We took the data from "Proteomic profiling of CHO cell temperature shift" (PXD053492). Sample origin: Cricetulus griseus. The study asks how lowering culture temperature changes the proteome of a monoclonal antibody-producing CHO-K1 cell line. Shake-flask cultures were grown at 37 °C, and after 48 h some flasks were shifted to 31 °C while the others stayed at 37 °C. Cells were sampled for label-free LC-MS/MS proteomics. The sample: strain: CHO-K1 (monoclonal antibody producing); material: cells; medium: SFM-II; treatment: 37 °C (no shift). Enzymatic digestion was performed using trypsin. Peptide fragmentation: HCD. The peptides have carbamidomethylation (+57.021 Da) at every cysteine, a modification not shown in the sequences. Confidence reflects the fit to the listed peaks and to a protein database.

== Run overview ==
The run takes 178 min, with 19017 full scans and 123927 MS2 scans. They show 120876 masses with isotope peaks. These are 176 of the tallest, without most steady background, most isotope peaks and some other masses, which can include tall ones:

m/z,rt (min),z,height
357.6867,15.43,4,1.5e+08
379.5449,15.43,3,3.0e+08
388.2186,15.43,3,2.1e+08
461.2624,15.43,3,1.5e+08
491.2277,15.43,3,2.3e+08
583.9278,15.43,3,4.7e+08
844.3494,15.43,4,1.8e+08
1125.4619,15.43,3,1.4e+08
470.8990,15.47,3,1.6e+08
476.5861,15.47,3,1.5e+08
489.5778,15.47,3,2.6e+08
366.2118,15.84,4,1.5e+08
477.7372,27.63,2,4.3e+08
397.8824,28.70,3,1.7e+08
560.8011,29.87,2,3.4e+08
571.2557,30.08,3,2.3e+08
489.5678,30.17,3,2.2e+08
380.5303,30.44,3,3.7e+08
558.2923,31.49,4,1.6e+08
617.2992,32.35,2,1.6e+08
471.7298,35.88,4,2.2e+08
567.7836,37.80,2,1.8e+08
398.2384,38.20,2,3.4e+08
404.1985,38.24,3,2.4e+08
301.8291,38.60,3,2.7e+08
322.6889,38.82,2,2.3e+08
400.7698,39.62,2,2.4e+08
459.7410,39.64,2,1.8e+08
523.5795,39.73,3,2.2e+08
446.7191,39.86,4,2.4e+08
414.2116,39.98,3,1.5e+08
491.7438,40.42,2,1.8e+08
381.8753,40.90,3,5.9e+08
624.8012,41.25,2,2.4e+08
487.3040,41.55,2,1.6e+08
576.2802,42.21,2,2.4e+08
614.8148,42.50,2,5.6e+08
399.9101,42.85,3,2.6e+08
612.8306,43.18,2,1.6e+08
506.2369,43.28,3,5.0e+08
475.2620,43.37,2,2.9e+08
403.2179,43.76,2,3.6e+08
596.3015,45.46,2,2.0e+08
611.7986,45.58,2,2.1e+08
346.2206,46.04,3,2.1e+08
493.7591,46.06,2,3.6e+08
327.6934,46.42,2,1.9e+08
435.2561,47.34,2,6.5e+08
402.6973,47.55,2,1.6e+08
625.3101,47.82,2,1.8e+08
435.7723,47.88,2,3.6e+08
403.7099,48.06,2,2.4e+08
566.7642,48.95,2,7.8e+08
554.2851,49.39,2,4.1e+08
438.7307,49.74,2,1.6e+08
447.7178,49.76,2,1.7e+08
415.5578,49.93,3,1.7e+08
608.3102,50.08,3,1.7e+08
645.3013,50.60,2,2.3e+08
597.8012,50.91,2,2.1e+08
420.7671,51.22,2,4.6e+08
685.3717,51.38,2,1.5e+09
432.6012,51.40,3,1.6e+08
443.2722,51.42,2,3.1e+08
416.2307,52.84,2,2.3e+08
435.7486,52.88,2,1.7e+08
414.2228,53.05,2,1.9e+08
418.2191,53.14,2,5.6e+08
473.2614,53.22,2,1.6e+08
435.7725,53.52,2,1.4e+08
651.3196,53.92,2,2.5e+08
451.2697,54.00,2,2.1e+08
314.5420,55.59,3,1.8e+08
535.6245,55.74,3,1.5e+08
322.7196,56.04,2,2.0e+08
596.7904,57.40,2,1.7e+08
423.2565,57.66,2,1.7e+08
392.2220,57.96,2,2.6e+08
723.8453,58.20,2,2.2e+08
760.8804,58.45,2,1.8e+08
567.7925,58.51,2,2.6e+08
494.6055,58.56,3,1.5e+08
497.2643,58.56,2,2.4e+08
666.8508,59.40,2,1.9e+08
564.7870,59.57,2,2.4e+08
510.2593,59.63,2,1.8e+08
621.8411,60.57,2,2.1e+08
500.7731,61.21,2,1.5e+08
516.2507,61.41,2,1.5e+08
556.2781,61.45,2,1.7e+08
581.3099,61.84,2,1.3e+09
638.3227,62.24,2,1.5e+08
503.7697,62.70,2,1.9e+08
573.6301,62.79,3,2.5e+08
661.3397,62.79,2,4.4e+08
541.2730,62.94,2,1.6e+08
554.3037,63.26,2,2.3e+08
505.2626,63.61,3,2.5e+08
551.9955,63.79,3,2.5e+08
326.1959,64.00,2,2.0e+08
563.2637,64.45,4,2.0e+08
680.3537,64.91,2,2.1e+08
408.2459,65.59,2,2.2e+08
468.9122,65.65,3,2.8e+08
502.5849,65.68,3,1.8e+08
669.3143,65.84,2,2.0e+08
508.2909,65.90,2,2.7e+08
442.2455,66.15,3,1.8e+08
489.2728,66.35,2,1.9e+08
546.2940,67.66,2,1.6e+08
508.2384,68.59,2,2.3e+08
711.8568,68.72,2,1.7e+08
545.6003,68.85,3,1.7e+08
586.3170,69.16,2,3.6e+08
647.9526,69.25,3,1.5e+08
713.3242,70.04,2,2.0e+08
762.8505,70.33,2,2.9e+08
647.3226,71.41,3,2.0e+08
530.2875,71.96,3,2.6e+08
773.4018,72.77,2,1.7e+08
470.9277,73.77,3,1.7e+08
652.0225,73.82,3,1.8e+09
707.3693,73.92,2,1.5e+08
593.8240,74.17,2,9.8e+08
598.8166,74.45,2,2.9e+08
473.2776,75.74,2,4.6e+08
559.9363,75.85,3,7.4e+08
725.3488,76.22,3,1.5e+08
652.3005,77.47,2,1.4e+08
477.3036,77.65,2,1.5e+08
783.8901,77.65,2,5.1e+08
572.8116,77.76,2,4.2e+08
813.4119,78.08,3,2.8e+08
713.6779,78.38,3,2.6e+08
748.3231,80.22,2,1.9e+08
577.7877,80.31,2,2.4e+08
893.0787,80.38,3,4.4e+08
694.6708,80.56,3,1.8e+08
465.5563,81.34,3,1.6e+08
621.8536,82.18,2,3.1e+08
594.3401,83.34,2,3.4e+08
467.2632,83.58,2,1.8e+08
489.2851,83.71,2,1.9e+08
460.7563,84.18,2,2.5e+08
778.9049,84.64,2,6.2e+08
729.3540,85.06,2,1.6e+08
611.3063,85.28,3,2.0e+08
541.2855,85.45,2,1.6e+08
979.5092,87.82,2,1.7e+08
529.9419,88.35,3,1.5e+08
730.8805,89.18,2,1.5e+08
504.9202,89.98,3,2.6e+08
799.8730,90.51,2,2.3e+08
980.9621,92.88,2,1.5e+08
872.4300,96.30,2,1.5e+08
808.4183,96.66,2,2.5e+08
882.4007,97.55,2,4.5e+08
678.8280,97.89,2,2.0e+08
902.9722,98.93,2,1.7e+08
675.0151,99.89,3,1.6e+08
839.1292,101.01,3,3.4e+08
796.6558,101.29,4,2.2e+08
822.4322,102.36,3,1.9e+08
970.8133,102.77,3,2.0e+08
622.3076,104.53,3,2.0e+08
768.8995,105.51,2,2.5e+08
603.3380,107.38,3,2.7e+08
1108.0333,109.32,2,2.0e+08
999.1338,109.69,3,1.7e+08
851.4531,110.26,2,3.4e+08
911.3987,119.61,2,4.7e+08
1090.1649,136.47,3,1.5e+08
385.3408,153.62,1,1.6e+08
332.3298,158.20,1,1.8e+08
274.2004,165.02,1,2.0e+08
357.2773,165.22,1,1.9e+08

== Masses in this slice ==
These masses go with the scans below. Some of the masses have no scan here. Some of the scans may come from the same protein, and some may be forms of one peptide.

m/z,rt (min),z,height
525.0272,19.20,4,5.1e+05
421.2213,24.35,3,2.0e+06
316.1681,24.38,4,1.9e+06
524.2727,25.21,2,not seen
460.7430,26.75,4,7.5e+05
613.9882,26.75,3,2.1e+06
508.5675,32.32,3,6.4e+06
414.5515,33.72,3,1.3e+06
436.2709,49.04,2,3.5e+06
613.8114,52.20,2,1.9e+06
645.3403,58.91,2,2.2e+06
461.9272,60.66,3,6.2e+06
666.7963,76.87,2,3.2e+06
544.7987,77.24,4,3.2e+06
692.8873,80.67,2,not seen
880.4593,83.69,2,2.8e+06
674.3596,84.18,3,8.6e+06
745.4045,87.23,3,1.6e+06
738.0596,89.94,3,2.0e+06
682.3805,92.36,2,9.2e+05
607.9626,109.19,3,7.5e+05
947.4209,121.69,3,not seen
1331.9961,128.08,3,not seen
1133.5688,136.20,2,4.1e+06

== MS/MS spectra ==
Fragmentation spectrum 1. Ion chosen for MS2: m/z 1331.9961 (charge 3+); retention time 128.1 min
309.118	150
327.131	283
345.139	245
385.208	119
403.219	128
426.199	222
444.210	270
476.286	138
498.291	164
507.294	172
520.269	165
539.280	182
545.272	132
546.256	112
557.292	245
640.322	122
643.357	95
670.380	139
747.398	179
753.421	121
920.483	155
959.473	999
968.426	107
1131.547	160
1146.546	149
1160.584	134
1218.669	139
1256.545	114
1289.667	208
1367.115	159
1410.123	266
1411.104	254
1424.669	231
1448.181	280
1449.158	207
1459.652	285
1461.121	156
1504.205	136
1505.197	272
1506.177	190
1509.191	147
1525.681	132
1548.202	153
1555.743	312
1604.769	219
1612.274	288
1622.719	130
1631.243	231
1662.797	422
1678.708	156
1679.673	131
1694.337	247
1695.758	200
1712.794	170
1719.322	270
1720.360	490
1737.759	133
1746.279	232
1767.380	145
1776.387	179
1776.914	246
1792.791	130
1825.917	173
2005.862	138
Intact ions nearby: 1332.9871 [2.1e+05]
Top hit: ESQVLLTLTNPVENLTHVTLLECEEGDPDNINSTAK, 90%
Source protein: Dynactin subunit 4 (Dctn4, A0A8C2LBV3)
Interpreted peaks: y5 = 520.269, y7 +NI = 747.398, y9 +PD = 959.473, y11 +GD = 1131.547, y15 = 1678.708, y18 +TLL = 2005.862, y26^2 = 1448.181, y27^2 +N = 1505.197, y28^2 +T = 1555.743, y29^2 +L = 1612.274, y30^2 +T = 1662.797, y31^2 +L = 1719.322, b3 +ESQ = 345.139, b4 +V = 444.210, b5 +L = 557.292, b6 +L = 670.380, y32-NH3^2 = 1767.380, b3-H2O = 327.131, b4-H2O = 426.199, b5-H2O = 539.280, b7-H2O = 753.421

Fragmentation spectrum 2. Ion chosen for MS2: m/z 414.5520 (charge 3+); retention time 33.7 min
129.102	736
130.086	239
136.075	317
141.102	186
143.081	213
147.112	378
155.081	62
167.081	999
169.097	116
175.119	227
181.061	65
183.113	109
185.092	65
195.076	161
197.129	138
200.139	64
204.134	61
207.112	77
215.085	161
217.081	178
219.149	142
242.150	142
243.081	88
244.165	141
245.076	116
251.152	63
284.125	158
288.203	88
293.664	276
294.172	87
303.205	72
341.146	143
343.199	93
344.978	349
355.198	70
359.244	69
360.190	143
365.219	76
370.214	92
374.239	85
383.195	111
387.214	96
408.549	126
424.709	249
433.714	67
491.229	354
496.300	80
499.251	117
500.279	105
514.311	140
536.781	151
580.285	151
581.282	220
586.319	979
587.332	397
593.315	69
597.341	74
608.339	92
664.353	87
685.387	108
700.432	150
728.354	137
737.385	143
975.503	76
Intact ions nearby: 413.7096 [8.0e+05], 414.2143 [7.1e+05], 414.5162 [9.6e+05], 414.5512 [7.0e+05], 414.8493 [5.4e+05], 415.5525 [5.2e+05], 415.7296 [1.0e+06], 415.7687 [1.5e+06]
Top hit: QVQM(+15.99)AATHIAR, 70% / PAPGADFAPNKR as its M+1 isotope, 5%
More than one sequence is compatible with the scan.
Source protein: Transcription initiation factor IIB (A0A8C2MXD7), if the peptide is right
Interpreted peaks for the first candidate: y1 +R = 175.119, y3 +IA = 359.244, y4 +H = 496.300, y5 +T = 597.341, y7^2 +AA = 370.214, y9-NH3^2 = 499.251, a2 = 200.139, precursor-H2O^3 = 408.549
Another precursor seems to contribute: AAVPDAVGK (2+), giving b2 = 143.081, y1 = 147.112, y2 = 204.134, b3 = 242.150, y3 = 303.205, y4 = 374.239, y6 = 586.319, y7 = 685.387

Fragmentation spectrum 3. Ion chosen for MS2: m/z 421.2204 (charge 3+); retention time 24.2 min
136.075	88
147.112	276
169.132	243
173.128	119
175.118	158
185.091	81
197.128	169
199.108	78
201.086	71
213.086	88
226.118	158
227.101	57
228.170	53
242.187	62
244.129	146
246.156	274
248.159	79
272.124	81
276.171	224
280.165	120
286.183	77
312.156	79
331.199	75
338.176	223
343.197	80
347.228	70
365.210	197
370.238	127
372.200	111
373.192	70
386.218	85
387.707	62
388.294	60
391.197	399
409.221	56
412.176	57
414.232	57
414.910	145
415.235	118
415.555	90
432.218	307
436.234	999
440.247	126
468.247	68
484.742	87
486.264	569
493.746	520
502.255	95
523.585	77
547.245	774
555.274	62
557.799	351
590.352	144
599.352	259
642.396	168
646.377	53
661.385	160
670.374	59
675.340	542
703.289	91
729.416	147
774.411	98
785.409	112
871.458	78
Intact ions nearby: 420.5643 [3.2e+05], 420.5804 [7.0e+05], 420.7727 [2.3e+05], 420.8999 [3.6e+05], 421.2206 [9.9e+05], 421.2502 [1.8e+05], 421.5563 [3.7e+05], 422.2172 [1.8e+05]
Top hit: FKDPVKDGEAR, 99%
Source protein: V-type proton ATPase catalytic subunit A (Atp6v1a, G3H066)
Interpreted peaks: y1 +R = 175.118, y2 +A = 246.156, y4 +GE = 432.218, y5 +D = 547.245, y6 +K = 675.340, y6^2 = 338.176, y7 +V = 774.411, y7^2 = 387.707, y8 +P = 871.458, y8^2 = 436.234, y9^2 +D = 493.746, y10^2 +K = 557.799, y10^3 = 372.200, b2 +FK = 276.171, b3 +D = 391.197, y9-H2O^2 = 484.742, b3-H2O = 373.192, int. PV-CO = 169.132, int. DP-CO = 185.091, int. PV = 197.128, int. EA = 201.086, int. DP = 213.086, int. VK = 228.170, int. KD = 244.129, int. DPV = 312.156, int. VKD = 343.197, int. KDPV = 440.247
Another precursor seems to contribute: VRTELADKVTK (3+), giving y1 = 147.112, y2 = 248.159, y3 = 347.228, b4 = 486.264, y5 = 590.352, b5 = 599.352, y6 = 661.385, b7 = 785.409

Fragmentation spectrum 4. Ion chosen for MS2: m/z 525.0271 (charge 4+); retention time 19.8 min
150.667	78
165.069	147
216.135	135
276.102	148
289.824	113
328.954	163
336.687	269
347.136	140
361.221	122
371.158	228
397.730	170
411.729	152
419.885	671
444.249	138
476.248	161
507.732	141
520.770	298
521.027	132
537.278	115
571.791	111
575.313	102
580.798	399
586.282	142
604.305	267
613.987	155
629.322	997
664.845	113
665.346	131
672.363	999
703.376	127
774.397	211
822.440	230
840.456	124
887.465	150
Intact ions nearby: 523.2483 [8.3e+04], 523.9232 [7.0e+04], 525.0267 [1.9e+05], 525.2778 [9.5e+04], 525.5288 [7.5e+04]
Top hit: EKKPQSAAPSADSKPVDVSR, 99%
Source protein: a variant or close relative of Aminoacyl tRNA synthase complex-interacting multifunctional protein 1 (AIMP1, O54873)
Interpreted peaks: y3 +VSR = 361.221, y4 +D = 476.248, y5 +V = 575.313, y6 +P = 672.363, y6^2 = 336.687, y8^2 +SK = 444.249, y10^2 +AD = 537.278, y11^2 +S = 580.798, y12^2 +P = 629.322, y12^3 = 419.885, y13^2 +A = 664.845, y18^3 = 613.987, b8 = 840.456, y11-H2O^2 = 571.791, b8-H2O = 822.440, b8-H2O^2 = 411.729, precursor-NH3^4 = 520.770, int. SK = 216.135, int. PSAD = 371.158, int. PSADSK = 586.282, y13^2+i = 665.346

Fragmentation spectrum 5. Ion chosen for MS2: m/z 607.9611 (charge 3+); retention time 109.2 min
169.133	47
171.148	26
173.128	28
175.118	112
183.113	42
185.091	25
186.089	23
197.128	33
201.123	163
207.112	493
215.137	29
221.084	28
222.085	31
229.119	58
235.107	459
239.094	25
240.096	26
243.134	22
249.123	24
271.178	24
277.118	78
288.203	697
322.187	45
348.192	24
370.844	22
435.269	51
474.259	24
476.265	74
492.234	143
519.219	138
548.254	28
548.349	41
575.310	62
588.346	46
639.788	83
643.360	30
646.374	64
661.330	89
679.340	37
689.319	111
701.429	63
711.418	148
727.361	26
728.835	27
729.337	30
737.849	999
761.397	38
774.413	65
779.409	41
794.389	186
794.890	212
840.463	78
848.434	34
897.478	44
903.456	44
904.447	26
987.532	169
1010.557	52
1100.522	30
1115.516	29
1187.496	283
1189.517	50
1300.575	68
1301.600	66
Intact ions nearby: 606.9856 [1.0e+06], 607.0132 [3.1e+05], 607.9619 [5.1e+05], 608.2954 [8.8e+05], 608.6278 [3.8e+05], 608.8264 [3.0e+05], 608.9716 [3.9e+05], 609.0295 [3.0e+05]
Top hit: unassigned

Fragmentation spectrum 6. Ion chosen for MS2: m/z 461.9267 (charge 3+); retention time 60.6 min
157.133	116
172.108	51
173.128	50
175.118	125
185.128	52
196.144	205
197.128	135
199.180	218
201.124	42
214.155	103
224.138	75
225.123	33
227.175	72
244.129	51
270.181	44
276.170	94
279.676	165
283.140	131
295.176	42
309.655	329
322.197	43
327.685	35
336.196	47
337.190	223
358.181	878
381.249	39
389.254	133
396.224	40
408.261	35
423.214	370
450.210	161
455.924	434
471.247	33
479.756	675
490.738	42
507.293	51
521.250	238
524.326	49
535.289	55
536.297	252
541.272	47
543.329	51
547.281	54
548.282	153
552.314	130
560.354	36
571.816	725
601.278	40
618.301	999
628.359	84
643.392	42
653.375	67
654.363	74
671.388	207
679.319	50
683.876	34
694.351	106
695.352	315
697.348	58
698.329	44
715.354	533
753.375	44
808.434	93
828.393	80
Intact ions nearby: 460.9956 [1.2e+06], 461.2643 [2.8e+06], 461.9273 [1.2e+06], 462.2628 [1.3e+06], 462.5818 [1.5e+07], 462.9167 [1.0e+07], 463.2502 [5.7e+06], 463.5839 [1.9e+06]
Top hit: QLAIIGDDINRR, 99%
Source protein: Bcl-2 homologous antagonist/killer (Bak1, A1E3K4)
Interpreted peaks: y1 +R = 175.118, y4^2 +INR = 279.676, y5^2 +D = 337.190, y7^2 +GD = 423.214, y8^2 +I = 479.756, y9^2 +I = 536.297, y10^2 +A = 571.816, y11^2 +L = 628.359, y7-NH3 = 828.393, y8-NH3^2 = 471.247, b2-H2O = 224.138, b2-NH3 = 225.123, b3-H2O = 295.176, b4-H2O = 408.261, a2 = 214.155, precursor-H2O^3 = 455.924
Another precursor seems to contribute: FKLPGQPPASMGR (3+), giving b2 = 276.170, b3 = 389.254, y4 = 450.210, y5 = 521.250, b5 = 543.329, y6 = 618.301, b6 = 671.388, y7 = 715.354

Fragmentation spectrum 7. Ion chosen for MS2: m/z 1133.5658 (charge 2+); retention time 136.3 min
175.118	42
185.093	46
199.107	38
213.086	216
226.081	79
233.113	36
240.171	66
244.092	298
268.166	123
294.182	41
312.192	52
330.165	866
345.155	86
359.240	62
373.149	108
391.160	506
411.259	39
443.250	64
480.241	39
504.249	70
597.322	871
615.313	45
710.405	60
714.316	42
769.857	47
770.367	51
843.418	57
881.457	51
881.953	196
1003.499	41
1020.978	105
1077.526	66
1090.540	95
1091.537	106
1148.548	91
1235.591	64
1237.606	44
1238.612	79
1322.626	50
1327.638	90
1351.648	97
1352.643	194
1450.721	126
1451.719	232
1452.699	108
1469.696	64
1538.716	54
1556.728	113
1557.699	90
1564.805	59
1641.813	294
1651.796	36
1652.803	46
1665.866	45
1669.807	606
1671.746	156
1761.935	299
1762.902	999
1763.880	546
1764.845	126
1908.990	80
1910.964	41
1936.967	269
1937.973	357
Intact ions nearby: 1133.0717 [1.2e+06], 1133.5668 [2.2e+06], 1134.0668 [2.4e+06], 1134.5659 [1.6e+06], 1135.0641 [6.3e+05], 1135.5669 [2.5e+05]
Top hit: TLREDVESFASSFSLPGLPDV, 99%
Source protein: Serine hydroxymethyltransferase (A0A8C2MT29)
Interpreted peaks: y2 +DV = 233.113, y3 +P = 330.165, y4 +L = 443.250, y6 +PG = 597.322, y7 +L = 710.405, y16 = 1651.796, b5 = 615.313, b7 +VE = 843.418, b9 +SF = 1077.526, b10 +A = 1148.548, b11 +S = 1235.591, b12 +S = 1322.626, b13 +F = 1469.696, b14 +S = 1556.728, b15 +L = 1669.807, b18 +PGL = 1936.967, b14-H2O = 1538.716, b14-H2O^2 = 769.857, b14-NH3^2 = 770.367, b15-NH3 = 1652.803, a15 = 1641.813, int. LPG = 268.166, b18+i = 1937.973
Another precursor seems to contribute: ENFIPTIVNFSAEEISDAIR (2+), giving y1 = 175.118, b2 = 244.092, y3 = 359.240, b3 = 391.160, b4 = 504.249, y10 = 1090.540, y11 = 1237.606, y12 = 1351.648, y13 = 1450.721

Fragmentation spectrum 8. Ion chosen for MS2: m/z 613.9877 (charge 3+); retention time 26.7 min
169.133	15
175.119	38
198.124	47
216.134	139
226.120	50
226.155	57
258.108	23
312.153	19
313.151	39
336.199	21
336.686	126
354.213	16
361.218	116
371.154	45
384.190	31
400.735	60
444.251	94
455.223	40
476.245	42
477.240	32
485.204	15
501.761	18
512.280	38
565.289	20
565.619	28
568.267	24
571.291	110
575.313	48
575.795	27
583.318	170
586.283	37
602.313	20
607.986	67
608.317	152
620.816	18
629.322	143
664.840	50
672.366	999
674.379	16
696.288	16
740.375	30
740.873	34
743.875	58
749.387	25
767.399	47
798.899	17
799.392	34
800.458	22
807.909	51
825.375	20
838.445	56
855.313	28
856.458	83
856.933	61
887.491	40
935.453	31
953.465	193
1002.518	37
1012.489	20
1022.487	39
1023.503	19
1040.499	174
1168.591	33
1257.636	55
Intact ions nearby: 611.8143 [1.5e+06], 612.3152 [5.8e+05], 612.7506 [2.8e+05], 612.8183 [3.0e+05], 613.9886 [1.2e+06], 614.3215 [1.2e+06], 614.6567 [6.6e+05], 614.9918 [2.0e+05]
Relative to scan 4, this peptide measures about 257.14 Da lighter. The peaks in common include that scan's y3, y4, y5, y6, y6^2, y8^2, y12^2 and y13^2. Shifted by that mass: that scan's b8 to 583.318 (b6 here).
Top hit: KPQSAAPSADSKPVDVSR, 99%
Source protein: a variant or close relative of Aminoacyl tRNA synthase complex-interacting multifunctional protein 1 (AIMP1, O54873)
Interpreted peaks: y1 +R = 175.119, y3 +VS = 361.218, y4 +D = 476.245, y5 +V = 575.313, y6 +P = 672.366, y6^2 = 336.686, y7 +K = 800.458, y7^2 = 400.735, y8 +S = 887.491, y8^2 = 444.251, y9 +D = 1002.518, y9^2 = 501.761, y12 +PSA = 1257.636, y12^2 = 629.322, y13^2 +A = 664.840, y15^2 +SA = 743.875, y16^2 +Q = 807.909, y17^3 +P = 571.291, b2 +KP = 226.155, b3 +Q = 354.213, b5 +SA = 512.280, b6 +A = 583.318, b8 +PS = 767.399, b9 +A = 838.445, b10 +D = 953.465, b10^2 = 477.240, b11 +S = 1040.499, b12 +K = 1168.591, b15^2 +PVD = 740.375, y12-NH3^2 = 620.816, y16-H2O^2 = 798.899, y16-NH3^2 = 799.392, b3-H2O = 336.199, b8-H2O = 749.387, b10-H2O = 935.453, b11-H2O = 1022.487, b12-H2O^2 = 575.795, precursor-H2O^3 = 607.986, precursor-NH3^3 = 608.317, int. PQ-CO = 198.124, int. SK = 216.134, int. PQ = 226.120, int. PVD = 312.153, int. PQS = 313.151, int. PSAD = 371.154, int. PQSA = 384.190, int. PQSAA = 455.223, int. PSADSK = 586.283, b15^2+i = 740.873

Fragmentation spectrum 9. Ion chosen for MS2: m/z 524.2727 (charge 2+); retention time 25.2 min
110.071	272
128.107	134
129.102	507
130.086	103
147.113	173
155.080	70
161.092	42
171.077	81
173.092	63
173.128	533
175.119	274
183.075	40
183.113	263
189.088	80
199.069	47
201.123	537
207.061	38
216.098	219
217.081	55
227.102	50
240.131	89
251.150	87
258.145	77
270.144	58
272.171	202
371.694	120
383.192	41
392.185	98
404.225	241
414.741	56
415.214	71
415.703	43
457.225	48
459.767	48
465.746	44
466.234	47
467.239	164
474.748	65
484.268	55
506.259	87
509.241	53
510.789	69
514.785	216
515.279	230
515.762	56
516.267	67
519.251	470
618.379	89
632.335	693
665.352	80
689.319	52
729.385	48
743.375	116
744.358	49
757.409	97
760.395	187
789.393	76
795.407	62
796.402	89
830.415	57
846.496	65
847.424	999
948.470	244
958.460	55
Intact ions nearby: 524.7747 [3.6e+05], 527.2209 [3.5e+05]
Top hit: VTSQIDTQR, 99%
Source protein: ethanolamine-phosphate cytidylyltransferase (H671_7g18351, A0A061I3B5)
Interpreted peaks: y1 +R = 175.119, y3 +TQ = 404.225, y4 +D = 519.251, y5 +I = 632.335, y6 +Q = 760.395, y7 +S = 847.424, y8 +T = 948.470, b2 +VT = 201.123, y6-NH3 = 743.375, y6-H2O^2 = 371.694, y7-H2O^2 = 415.214, y7-NH3^2 = 415.703, b2-H2O = 183.113, b3-H2O = 270.144, a2 = 173.128, precursor-NH3^2 = 515.762, int. TS-CO = 161.092, int. TS-H2O = 171.077, int. TS = 189.088, int. DT-H2O = 199.069, int. SQ = 216.098, int. DT = 217.081, precursor-NH3^2+i = 516.267

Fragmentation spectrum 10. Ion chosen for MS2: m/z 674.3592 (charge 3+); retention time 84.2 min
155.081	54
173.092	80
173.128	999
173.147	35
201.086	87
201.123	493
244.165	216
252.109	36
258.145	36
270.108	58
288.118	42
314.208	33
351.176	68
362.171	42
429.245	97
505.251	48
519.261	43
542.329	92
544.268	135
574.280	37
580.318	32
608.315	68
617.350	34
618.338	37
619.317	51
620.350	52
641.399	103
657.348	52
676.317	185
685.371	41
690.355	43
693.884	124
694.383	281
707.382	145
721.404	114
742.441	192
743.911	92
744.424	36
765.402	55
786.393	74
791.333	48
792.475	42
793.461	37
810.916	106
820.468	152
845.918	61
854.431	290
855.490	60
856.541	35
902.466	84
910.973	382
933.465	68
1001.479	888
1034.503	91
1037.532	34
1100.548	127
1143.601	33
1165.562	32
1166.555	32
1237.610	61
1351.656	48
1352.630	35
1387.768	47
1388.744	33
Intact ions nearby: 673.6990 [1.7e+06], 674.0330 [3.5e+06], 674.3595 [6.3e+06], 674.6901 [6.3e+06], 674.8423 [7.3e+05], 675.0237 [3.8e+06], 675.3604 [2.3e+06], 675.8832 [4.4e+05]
Top hit: TVISGLVNHVPLDQMQNR, 99%
Source protein: Aminoacyl tRNA synthase complex-interacting multifunctional protein 1 (AIMP1, O54873)
Interpreted peaks: y5 = 676.317, y8 +PLD = 1001.479, y9 +V = 1100.548, y10 +H = 1237.610, y11 +N = 1351.656, y14^2 +GLV = 810.916, y15^2 +S = 854.431, y16^2 +I = 910.973, b2 +TV = 201.123, b3 +I = 314.208, y15-NH3^2 = 845.918, y16-NH3^2 = 902.466, a2 = 173.128, int. NH = 252.109, int. ISG = 258.145, int. VNH = 351.176

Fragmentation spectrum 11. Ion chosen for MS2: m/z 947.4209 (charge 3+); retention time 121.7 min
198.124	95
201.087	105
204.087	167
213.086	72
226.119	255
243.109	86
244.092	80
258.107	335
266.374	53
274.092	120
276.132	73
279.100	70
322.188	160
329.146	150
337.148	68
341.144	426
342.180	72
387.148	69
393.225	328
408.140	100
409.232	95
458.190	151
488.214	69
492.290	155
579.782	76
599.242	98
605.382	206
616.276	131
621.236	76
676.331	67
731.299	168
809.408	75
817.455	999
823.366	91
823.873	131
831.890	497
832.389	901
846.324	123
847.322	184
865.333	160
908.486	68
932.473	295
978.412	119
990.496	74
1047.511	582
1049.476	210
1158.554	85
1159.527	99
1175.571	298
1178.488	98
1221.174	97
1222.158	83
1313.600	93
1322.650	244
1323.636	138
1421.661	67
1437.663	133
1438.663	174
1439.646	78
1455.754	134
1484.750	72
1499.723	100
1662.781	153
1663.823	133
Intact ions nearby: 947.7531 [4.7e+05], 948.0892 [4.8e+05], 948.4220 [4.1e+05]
Top hit: DAAAEYDELAEPQDFQDDPDIVAFR, 99%
Source protein: Dynactin subunit 4 (Dctn4, A0A8C2LBV3)
Interpreted peaks: y2 +FR = 322.188, y3 +A = 393.225, y4 +V = 492.290, y5 +I = 605.382, y7 +PD = 817.455, y7^2 = 409.232, y8 +D = 932.473, y9 +D = 1047.511, y10 +Q = 1175.571, y11 +F = 1322.650, y12 +D = 1437.663, y14 +PQ = 1662.781, y14^2 = 831.890, b3 +DAA = 258.107, b4 +A = 329.146, b5 +E = 458.190, b8 +YDE = 865.333, b9 +L = 978.412, b11 +AE = 1178.488, y10-NH3 = 1158.554, y10-NH3^2 = 579.782, y14-NH3^2 = 823.366, b8-H2O = 847.322, int. PQ-CO = 198.124, int. AE = 201.087, int. DP = 213.086, int. PQ = 226.119, int. QD = 244.092, int. FQ = 276.132, int. YD = 279.100, int. PQD = 341.144, int. EYD = 408.140, int. PQDF = 488.214, int. PQDFQ = 616.276, int. PQDFQD = 731.299, y14-NH3^2+i = 823.873, y14^2+i = 832.389, y12+i = 1438.663

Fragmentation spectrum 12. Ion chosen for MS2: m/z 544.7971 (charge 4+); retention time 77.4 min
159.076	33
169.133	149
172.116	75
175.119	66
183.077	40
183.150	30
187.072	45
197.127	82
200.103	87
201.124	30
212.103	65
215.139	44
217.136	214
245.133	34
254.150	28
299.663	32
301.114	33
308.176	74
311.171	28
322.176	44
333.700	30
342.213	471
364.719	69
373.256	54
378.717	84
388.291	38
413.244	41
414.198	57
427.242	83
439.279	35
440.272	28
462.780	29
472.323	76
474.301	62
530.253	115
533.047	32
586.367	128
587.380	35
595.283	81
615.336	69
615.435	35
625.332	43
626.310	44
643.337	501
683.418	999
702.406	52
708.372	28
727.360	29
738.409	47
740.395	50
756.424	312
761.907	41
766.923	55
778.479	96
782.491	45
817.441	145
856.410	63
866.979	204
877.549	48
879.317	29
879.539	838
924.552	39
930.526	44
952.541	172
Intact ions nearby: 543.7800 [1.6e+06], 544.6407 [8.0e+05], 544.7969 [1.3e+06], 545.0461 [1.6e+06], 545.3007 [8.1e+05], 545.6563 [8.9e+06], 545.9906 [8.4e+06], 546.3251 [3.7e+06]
Top hit: MLAQPLKDSDAEVYNIIKK, 90%
Source protein: Serine hydroxymethyltransferase (A0A8C2MT29)
Interpreted peaks: y3 +IKK = 388.291, y6 +YNI = 778.479, y7 +V = 877.549, y7^2 = 439.279, y13^2 = 761.907, y15^2 +PL = 866.979, b2 +ML = 245.133, a2 = 217.136
Another precursor seems to contribute: TKDGQILPVPNVVVR (3+), giving y1 = 175.119, y3 = 373.256, y4 = 472.323, b5 = 530.253, y5 = 586.367, b6 = 643.337, y6 = 683.418, b7 = 756.424, y7 = 782.491, y8 = 879.539, b9 = 952.541

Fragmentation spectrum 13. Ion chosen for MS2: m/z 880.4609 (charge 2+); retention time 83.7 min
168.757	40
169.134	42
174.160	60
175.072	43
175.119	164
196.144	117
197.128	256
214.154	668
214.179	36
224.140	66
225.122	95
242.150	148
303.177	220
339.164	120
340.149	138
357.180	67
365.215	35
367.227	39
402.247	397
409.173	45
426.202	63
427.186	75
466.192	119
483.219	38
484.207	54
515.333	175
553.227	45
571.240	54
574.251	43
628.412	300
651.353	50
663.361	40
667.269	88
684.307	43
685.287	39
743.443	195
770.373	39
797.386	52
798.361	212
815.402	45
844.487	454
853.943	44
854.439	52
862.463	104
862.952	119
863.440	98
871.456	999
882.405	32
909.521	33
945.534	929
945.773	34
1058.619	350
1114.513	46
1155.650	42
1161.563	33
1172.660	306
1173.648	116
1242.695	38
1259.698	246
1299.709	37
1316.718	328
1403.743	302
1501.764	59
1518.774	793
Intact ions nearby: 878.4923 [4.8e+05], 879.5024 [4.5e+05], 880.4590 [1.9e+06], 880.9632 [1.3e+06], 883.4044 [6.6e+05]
Top hit: QIDSGSNLTTDLIVQR, 99%
Source protein: ethanolamine-phosphate cytidylyltransferase (H671_7g18351, A0A061I3B5)
Interpreted peaks: y1 +R = 175.119, y2 +Q = 303.177, y3 +V = 402.247, y4 +I = 515.333, y5 +L = 628.412, y6 +D = 743.443, y7 +T = 844.487, y8 +T = 945.534, y9 +L = 1058.619, y10 +N = 1172.660, y11 +S = 1259.698, y12 +G = 1316.718, y13 +S = 1403.743, y14 +D = 1518.774, b2 +QI = 242.150, b3 +D = 357.180, y10-NH3 = 1155.650, y14-NH3 = 1501.764, b2-H2O = 224.140, b2-NH3 = 225.122, b3-H2O = 339.164, b3-NH3 = 340.149, b4-H2O = 426.202, b4-NH3 = 427.186, b5-H2O = 483.219, b5-NH3 = 484.207, b6-NH3 = 571.240, b7-NH3 = 685.287, b8-H2O = 797.386, b8-NH3 = 798.361, b11-H2O = 1114.513, a2 = 214.154, precursor-H2O^2 = 871.456

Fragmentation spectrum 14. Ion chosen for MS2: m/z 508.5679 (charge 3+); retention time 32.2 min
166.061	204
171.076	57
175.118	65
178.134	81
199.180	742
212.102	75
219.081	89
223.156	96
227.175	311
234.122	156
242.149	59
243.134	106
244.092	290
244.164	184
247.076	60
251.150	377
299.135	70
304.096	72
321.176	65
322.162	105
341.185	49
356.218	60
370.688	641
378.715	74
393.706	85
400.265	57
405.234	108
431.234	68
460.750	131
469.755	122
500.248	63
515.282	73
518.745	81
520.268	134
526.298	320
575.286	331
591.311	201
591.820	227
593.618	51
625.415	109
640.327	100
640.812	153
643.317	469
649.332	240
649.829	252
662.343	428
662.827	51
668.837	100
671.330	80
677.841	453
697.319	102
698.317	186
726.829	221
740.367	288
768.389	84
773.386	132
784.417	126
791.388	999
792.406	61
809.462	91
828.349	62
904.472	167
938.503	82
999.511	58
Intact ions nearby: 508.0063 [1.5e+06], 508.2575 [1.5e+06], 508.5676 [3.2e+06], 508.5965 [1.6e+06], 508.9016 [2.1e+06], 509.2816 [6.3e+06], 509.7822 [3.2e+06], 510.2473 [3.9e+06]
Top hit: no reliable match
Seems to contain ions of: LLEAAAQSSK (2+), giving b2 = 227.175, y3 = 321.176, b3 = 356.218, y6 = 591.311, y7 = 662.343, b8 = 784.417, y8 = 791.388, y9 = 904.472

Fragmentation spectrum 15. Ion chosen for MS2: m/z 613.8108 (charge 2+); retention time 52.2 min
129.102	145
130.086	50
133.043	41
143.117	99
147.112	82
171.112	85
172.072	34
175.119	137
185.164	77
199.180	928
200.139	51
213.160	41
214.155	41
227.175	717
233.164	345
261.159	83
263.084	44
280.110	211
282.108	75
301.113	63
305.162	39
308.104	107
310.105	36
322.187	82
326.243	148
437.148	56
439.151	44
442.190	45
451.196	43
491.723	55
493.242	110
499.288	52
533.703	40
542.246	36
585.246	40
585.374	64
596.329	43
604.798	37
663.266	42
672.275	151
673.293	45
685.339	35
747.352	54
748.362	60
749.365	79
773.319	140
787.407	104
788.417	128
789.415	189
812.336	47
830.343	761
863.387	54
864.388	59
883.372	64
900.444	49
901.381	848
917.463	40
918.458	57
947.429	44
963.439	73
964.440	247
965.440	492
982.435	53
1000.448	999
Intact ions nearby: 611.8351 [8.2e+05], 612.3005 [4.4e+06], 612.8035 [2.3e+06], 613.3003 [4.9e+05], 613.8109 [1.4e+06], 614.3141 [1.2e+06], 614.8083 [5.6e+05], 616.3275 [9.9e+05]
Top hit: LIVAGTSCYSR, 99%
Source protein: Serine hydroxymethyltransferase (A0A8C2MT29)
Interpreted peaks: y1 +R = 175.119, y4 +CYS = 585.246, y5 +S = 672.275, y6 +T = 773.319, y7 +G = 830.343, y8 +A = 901.381, y8^2 = 451.196, y9 +V = 1000.448, b2 +LI = 227.175, b3 +V = 326.243, y7-H2O = 812.336, y8-H2O = 883.372, y8-H2O^2 = 442.190, y9-H2O = 982.435, y9-H2O^2 = 491.723, a2 = 199.180, int. VA-CO = 143.117, int. VA = 171.112, int. IV-CO = 185.164, int. IV = 213.160, imm C(cam) = 133.043

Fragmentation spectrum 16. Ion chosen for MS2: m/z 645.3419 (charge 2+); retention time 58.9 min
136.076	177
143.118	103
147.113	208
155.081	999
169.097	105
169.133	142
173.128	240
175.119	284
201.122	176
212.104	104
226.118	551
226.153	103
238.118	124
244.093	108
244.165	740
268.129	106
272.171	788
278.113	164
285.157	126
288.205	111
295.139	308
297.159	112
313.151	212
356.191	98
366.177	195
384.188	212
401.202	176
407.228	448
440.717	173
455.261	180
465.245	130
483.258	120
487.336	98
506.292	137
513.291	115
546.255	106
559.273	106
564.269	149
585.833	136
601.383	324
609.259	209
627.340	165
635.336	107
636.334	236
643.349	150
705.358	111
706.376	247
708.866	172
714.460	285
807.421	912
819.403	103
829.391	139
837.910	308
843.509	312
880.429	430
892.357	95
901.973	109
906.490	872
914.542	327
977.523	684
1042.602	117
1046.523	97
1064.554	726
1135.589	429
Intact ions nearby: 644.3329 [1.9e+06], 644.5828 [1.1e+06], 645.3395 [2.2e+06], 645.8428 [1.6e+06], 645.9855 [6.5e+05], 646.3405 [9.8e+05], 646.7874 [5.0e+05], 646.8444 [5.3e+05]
Top hit: GPASAVTAEVYPK, 99%
Source protein: Synaptosomal-associated protein 29 (Snap29, A0A8C2MKB7)
Interpreted peaks: y1 +K = 147.113, y2 +P = 244.165, y3 +Y = 407.228, y4 +V = 506.292, y5 +E = 635.336, y6 +A = 706.376, y7 +T = 807.421, y8 +V = 906.490, y9 +A = 977.523, y10 +S = 1064.554, y11 +A = 1135.589, b2 +GP = 155.081, b3 +A = 226.118, b4 +S = 313.151, b5 +A = 384.188, b6 +V = 483.258, b11 = 1046.523, y2-H2O = 226.153, b4-H2O = 295.139, b5-H2O = 366.177, b6-H2O = 465.245, a4 = 285.157, a5 = 356.191, a6 = 455.261, precursor-H2O^2 = 636.334, int. PA = 169.097, int. VT-CO = 173.128, int. VT = 201.122, int. VTAE = 401.202, imm Y = 136.076
Another precursor seems to contribute: MKEEMDGAQAELNALKR (3+), giving y1 = 175.119, y4 = 487.336, y6 = 714.460, b8 = 892.357, y8 = 914.542, y9 = 1042.602

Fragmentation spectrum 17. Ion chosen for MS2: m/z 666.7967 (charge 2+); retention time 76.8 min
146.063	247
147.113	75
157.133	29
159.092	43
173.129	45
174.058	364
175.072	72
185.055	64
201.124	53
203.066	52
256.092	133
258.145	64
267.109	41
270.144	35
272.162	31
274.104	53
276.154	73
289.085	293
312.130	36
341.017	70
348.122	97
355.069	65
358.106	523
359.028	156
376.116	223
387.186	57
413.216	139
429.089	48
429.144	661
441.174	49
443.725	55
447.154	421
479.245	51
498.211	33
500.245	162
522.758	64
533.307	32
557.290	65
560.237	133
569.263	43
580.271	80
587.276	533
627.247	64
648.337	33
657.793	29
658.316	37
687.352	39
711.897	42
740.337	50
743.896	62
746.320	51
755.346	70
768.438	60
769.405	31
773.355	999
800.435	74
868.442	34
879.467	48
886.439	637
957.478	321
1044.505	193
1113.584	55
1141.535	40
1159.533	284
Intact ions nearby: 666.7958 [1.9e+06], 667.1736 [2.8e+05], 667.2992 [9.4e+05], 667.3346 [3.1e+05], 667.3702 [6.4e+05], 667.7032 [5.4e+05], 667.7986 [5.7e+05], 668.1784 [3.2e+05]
Top hit: (+42.01)-MDSALWSSHEK, 99%
Source protein: Serine hydroxymethyltransferase (A0A8C2MT29)
Interpreted peaks: y1 +K = 147.113, y2 +E = 276.154, y3 +H = 413.216, y4 +S = 500.245, y5 +S = 587.276, y6 +W = 773.355, y6^2 = 387.186, y7 +L = 886.439, y7^2 = 443.725, y8 +A = 957.478, y8^2 = 479.245, y9 +S = 1044.505, y9^2 = 522.758, y10 +D = 1159.533, y10^2 = 580.271, b1 +(+42.01)-M = 174.058, b2 +D = 289.085, b3 +S = 376.116, b4 +A = 447.154, b5 +L = 560.237, b6 +W = 746.320, y2-H2O = 258.145, y5-H2O = 569.263, y6-H2O = 755.346, y10-H2O = 1141.535, b3-H2O = 358.106, b4-H2O = 429.144, a1 = 146.063, a3 = 348.122, precursor-H2O^2 = 657.793, int. SS = 175.072, int. DS-H2O = 185.055, int. DS = 203.066, int. DSA-H2O = 256.092, int. HE = 267.109, int. SAL = 272.162, int. DSA = 274.104, int. SSH = 312.130, int. SSHE = 441.174, int. WSSH = 498.211, imm W = 159.092

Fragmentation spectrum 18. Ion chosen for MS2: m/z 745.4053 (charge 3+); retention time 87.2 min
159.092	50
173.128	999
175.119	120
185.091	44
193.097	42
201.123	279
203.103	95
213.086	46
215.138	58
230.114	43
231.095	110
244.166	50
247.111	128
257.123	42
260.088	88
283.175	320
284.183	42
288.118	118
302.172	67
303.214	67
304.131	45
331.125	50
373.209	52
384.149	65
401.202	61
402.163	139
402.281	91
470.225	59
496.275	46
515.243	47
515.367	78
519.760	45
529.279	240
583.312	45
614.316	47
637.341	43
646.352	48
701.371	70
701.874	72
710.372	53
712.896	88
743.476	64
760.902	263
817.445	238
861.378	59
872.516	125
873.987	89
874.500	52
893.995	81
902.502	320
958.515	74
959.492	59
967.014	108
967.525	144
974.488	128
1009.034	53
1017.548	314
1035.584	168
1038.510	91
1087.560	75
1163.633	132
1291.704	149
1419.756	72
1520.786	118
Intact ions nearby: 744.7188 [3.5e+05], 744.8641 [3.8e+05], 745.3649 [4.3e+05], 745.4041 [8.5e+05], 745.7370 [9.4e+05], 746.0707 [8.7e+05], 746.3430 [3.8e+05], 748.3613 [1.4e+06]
Top hit: SITEGLLTQQQYEEVIVKR, 99%
Source protein: Protein Abitram (Abitram, G3H9F6)
Interpreted peaks: y1 +R = 175.119, y2 +K = 303.214, y3 +V = 402.281, y4 +I = 515.367, y6 +EV = 743.476, y7 +E = 872.516, y8 +Y = 1035.584, y9 +Q = 1163.633, y10 +Q = 1291.704, y10^2 = 646.352, y11 +Q = 1419.756, y11^2 = 710.372, y12 +T = 1520.786, y12^2 = 760.902, y13^2 +L = 817.445, y14^2 +L = 873.987, y15^2 +G = 902.502, y16^2 +E = 967.014, y17^2 +T = 1017.548, b2 +SI = 201.123, b3 +T = 302.172, y10-H2O^2 = 637.341, y11-H2O^2 = 701.371, y11-NH3^2 = 701.874, y15-NH3^2 = 893.995, y16-NH3^2 = 958.515, y17-NH3^2 = 1009.034, b5-H2O = 470.225, b6-H2O = 583.312, a2 = 173.128, int. TE-CO = 203.103, int. TE-H2O = 213.086, int. IT = 215.138, int. TQ = 230.114, int. TE = 231.095, int. QQ = 257.123, int. TEG = 288.118, int. ITEG = 401.202

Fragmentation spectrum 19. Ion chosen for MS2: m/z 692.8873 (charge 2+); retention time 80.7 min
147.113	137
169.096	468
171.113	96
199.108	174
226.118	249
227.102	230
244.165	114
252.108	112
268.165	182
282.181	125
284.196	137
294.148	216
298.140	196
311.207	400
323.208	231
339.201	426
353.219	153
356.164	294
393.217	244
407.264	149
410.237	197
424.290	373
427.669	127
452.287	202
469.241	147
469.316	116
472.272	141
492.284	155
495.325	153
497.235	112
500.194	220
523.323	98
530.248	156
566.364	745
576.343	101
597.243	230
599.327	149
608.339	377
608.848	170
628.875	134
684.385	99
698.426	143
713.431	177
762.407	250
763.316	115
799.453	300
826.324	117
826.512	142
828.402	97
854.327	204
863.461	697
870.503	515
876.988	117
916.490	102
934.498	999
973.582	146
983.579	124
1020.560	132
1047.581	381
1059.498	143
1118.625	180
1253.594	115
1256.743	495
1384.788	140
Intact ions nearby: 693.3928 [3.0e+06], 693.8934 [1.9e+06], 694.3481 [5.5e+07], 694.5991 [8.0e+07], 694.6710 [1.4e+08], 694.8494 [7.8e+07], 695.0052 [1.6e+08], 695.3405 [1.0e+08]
Top hit: unknown
Seems to contain ions of: LGPALATGNVVVM(+15.99)K (2+), giving y1 = 147.113, b2 = 171.113, b3 = 268.165, y2 = 294.148, b4 = 339.201, y3 = 393.217, b5 = 452.287, y4 = 492.284, b6 = 523.323, y8 = 863.461, y9 = 934.498, y10 = 1047.581, y11 = 1118.625

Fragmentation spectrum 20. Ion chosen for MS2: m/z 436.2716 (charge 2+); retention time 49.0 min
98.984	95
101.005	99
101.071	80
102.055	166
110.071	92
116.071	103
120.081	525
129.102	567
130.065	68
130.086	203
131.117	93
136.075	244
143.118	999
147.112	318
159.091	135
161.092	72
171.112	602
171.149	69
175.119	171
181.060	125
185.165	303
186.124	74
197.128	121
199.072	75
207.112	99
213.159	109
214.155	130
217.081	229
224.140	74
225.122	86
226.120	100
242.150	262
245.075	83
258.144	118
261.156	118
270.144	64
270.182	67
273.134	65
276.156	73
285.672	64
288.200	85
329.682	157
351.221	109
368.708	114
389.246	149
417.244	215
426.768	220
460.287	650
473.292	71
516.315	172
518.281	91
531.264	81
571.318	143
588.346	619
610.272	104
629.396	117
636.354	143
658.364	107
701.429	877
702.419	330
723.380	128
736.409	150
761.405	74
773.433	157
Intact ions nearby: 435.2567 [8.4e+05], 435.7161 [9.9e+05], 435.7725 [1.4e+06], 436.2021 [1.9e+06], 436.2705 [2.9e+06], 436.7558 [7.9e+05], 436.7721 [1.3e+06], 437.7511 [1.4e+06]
Top hit: AVLQATLR, 99%
Source protein: Aminoacyl tRNA synthase complex-interacting multifunctional protein 1 (AIMP1, O54873)
Interpreted peaks: y1 +R = 175.119, y2 +L = 288.200, y3 +T = 389.246, y4 +A = 460.287, y5 +Q = 588.346, y6 +L = 701.429, y6^2 = 351.221, b2 +AV = 171.112, y5-NH3 = 571.318, y5-H2O^2 = 285.672, a2 = 143.118, imm Q = 101.071

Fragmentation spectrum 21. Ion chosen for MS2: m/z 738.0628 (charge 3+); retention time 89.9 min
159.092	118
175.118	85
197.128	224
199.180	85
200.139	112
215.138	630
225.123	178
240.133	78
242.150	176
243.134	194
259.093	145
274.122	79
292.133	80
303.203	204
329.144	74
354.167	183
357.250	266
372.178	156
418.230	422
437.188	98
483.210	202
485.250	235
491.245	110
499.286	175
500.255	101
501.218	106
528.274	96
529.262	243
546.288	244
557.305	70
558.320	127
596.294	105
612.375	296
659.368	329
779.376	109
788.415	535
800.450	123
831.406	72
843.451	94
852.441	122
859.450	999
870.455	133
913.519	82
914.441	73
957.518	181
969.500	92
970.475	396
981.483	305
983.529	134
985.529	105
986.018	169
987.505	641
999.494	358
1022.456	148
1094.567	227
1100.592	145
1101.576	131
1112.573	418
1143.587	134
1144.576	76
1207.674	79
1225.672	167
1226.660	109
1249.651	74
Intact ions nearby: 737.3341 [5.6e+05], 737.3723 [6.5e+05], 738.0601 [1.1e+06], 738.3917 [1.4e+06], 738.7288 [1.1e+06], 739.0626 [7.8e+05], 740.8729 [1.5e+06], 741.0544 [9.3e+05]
Top hit: EIEELKQELIQAEIQN(+0.98)GVK, 99%
Source protein: Aminoacyl tRNA synthase complex-interacting multifunctional protein 1 (AIMP1, O54873)
Interpreted peaks: y3 +GVK = 303.203, y4 +N(+0.98) = 418.230, y5 +Q = 546.288, y6 +I = 659.368, y7 +E = 788.415, y8 +A = 859.450, y9 +Q = 987.505, y10 +I = 1100.592, y17^2 = 985.529, b2 +EI = 243.134, b3 +E = 372.178, b4 +E = 501.218, b7 +LKQ = 870.455, b8 +E = 999.494, b8^2 = 500.255, b9 +L = 1112.573, b10 +I = 1225.672, y5-NH3 = 529.262, y9-H2O = 969.500, y9-NH3 = 970.475, y9-H2O^2 = 485.250, b2-H2O = 225.123, b3-H2O = 354.167, b4-H2O = 483.210, b5-H2O = 596.294, b7-H2O = 852.441, b8-H2O = 981.483, b8-H2O^2 = 491.245, b9-H2O = 1094.567, b10-H2O = 1207.674, a2 = 215.138, int. IQ = 242.150, int. EE = 259.093, int. QAE = 329.144, int. ELKQ = 499.286

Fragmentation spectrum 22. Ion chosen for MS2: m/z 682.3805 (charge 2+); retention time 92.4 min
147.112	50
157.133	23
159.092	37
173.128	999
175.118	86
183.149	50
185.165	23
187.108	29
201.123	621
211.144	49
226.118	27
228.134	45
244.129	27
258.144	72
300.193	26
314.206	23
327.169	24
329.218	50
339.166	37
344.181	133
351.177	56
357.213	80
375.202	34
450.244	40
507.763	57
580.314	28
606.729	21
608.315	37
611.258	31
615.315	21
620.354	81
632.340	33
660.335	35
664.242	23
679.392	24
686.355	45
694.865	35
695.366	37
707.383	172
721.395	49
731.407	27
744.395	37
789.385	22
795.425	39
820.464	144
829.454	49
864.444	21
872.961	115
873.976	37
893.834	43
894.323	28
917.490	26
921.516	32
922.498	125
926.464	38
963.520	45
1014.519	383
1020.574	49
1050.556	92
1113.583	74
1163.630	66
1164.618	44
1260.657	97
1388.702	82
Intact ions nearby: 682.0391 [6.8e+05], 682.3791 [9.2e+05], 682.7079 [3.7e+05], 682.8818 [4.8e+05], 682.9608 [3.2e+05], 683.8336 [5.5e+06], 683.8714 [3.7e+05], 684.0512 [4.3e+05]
Against scan 10, the neutral mass is about 657.31 Da lighter. Shared peaks include scan 10's b2 and b3. Moved by the same mass: scan 10's y10 to 580.314 (y5 here).
Top hit: TVISGLVNHVPLD, 99%
Source protein: Aminoacyl tRNA synthase complex-interacting multifunctional protein 1 (AIMP1, O54873)
Interpreted peaks: y3 +PLD = 344.181, y5 +HV = 580.314, y9 = 963.520, y10 +S = 1050.556, y11 +I = 1163.630, b2 +TV = 201.123, b3 +I = 314.206, b9 = 921.516, b10 +V = 1020.574, y6-NH3^2 = 339.166, a2 = 173.128, int. PL-CO = 183.149, int. PL = 211.144, int. ISG = 258.144, int. VIS = 300.193, int. VNH = 351.177, int. VISG = 357.213, int. VNHV = 450.244

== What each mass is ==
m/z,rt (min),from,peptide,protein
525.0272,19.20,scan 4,EKKPQSAAPSADSKPVDVSR,a variant or close relative of AIMP1
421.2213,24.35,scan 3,FKDPVKDGEAR,Atp6v1a
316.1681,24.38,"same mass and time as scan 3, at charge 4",FKDPVKDGEAR,Atp6v1a
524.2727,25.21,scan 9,VTSQIDTQR,ethanolamine-phosphate cytidylyltransferase (A0A061I3B5)
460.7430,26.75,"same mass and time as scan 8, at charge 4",KPQSAAPSADSKPVDVSR,a variant or close relative of AIMP1
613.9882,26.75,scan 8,KPQSAAPSADSKPVDVSR,a variant or close relative of AIMP1
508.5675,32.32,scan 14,no label,-
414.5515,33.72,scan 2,QVQM(+15.99)AATHIAR (uncertain),"Transcription initiation factor IIB (A0A8C2MXD7), if the peptide is right"
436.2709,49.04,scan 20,AVLQATLR,AIMP1
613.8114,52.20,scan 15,LIVAGTSCYSR,Serine hydroxymethyltransferase (A0A8C2MT29)
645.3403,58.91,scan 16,GPASAVTAEVYPK,Snap29
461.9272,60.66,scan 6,QLAIIGDDINRR,Bak1
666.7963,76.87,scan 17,(+42.01)-MDSALWSSHEK,Serine hydroxymethyltransferase (A0A8C2MT29)
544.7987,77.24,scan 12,MLAQPLKDSDAEVYNIIKK,Serine hydroxymethyltransferase (A0A8C2MT29)
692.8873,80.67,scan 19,no label,-
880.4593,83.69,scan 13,QIDSGSNLTTDLIVQR,ethanolamine-phosphate cytidylyltransferase (A0A061I3B5)
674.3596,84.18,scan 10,TVISGLVNHVPLDQMQNR,AIMP1
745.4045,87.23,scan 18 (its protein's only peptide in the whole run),SITEGLLTQQQYEEVIVKR,Abitram (rests on one peptide)
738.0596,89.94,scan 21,EIEELKQELIQAEIQN(+0.98)GVK,AIMP1
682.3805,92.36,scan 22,TVISGLVNHVPLD,AIMP1
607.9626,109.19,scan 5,no label,-
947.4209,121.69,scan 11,DAAAEYDELAEPQDFQDDPDIVAFR,Dctn4
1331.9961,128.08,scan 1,ESQVLLTLTNPVENLTHVTLLECEEGDPDNINSTAK,Dctn4
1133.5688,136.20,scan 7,TLREDVESFASSFSLPGLPDV,Serine hydroxymethyltransferase (A0A8C2MT29)

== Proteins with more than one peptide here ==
- Scans 1 and 11: 2 peptides of Dynactin subunit 4 (Dctn4, A0A8C2LBV3). These scans cover residues 329-364 and 378-402 of its 467 residues.
- Scans 4, 8, 10, 20, 21 and 22: 6 peptides of Aminoacyl tRNA synthase complex-interacting multifunctional protein 1 (AIMP1, O54873) or of its close relatives.
- Scans 7, 12, 15 and 17: 4 peptides of Serine hydroxymethyltransferase (A0A8C2MT29). These scans cover residues 5-34, 192-202 and 459-479 of its 479 residues.
- Scans 9 and 13: 2 peptides of ethanolamine-phosphate cytidylyltransferase (H671_7g18351, A0A061I3B5). These scans cover residues 604-619 and 746-754 of its 821 residues.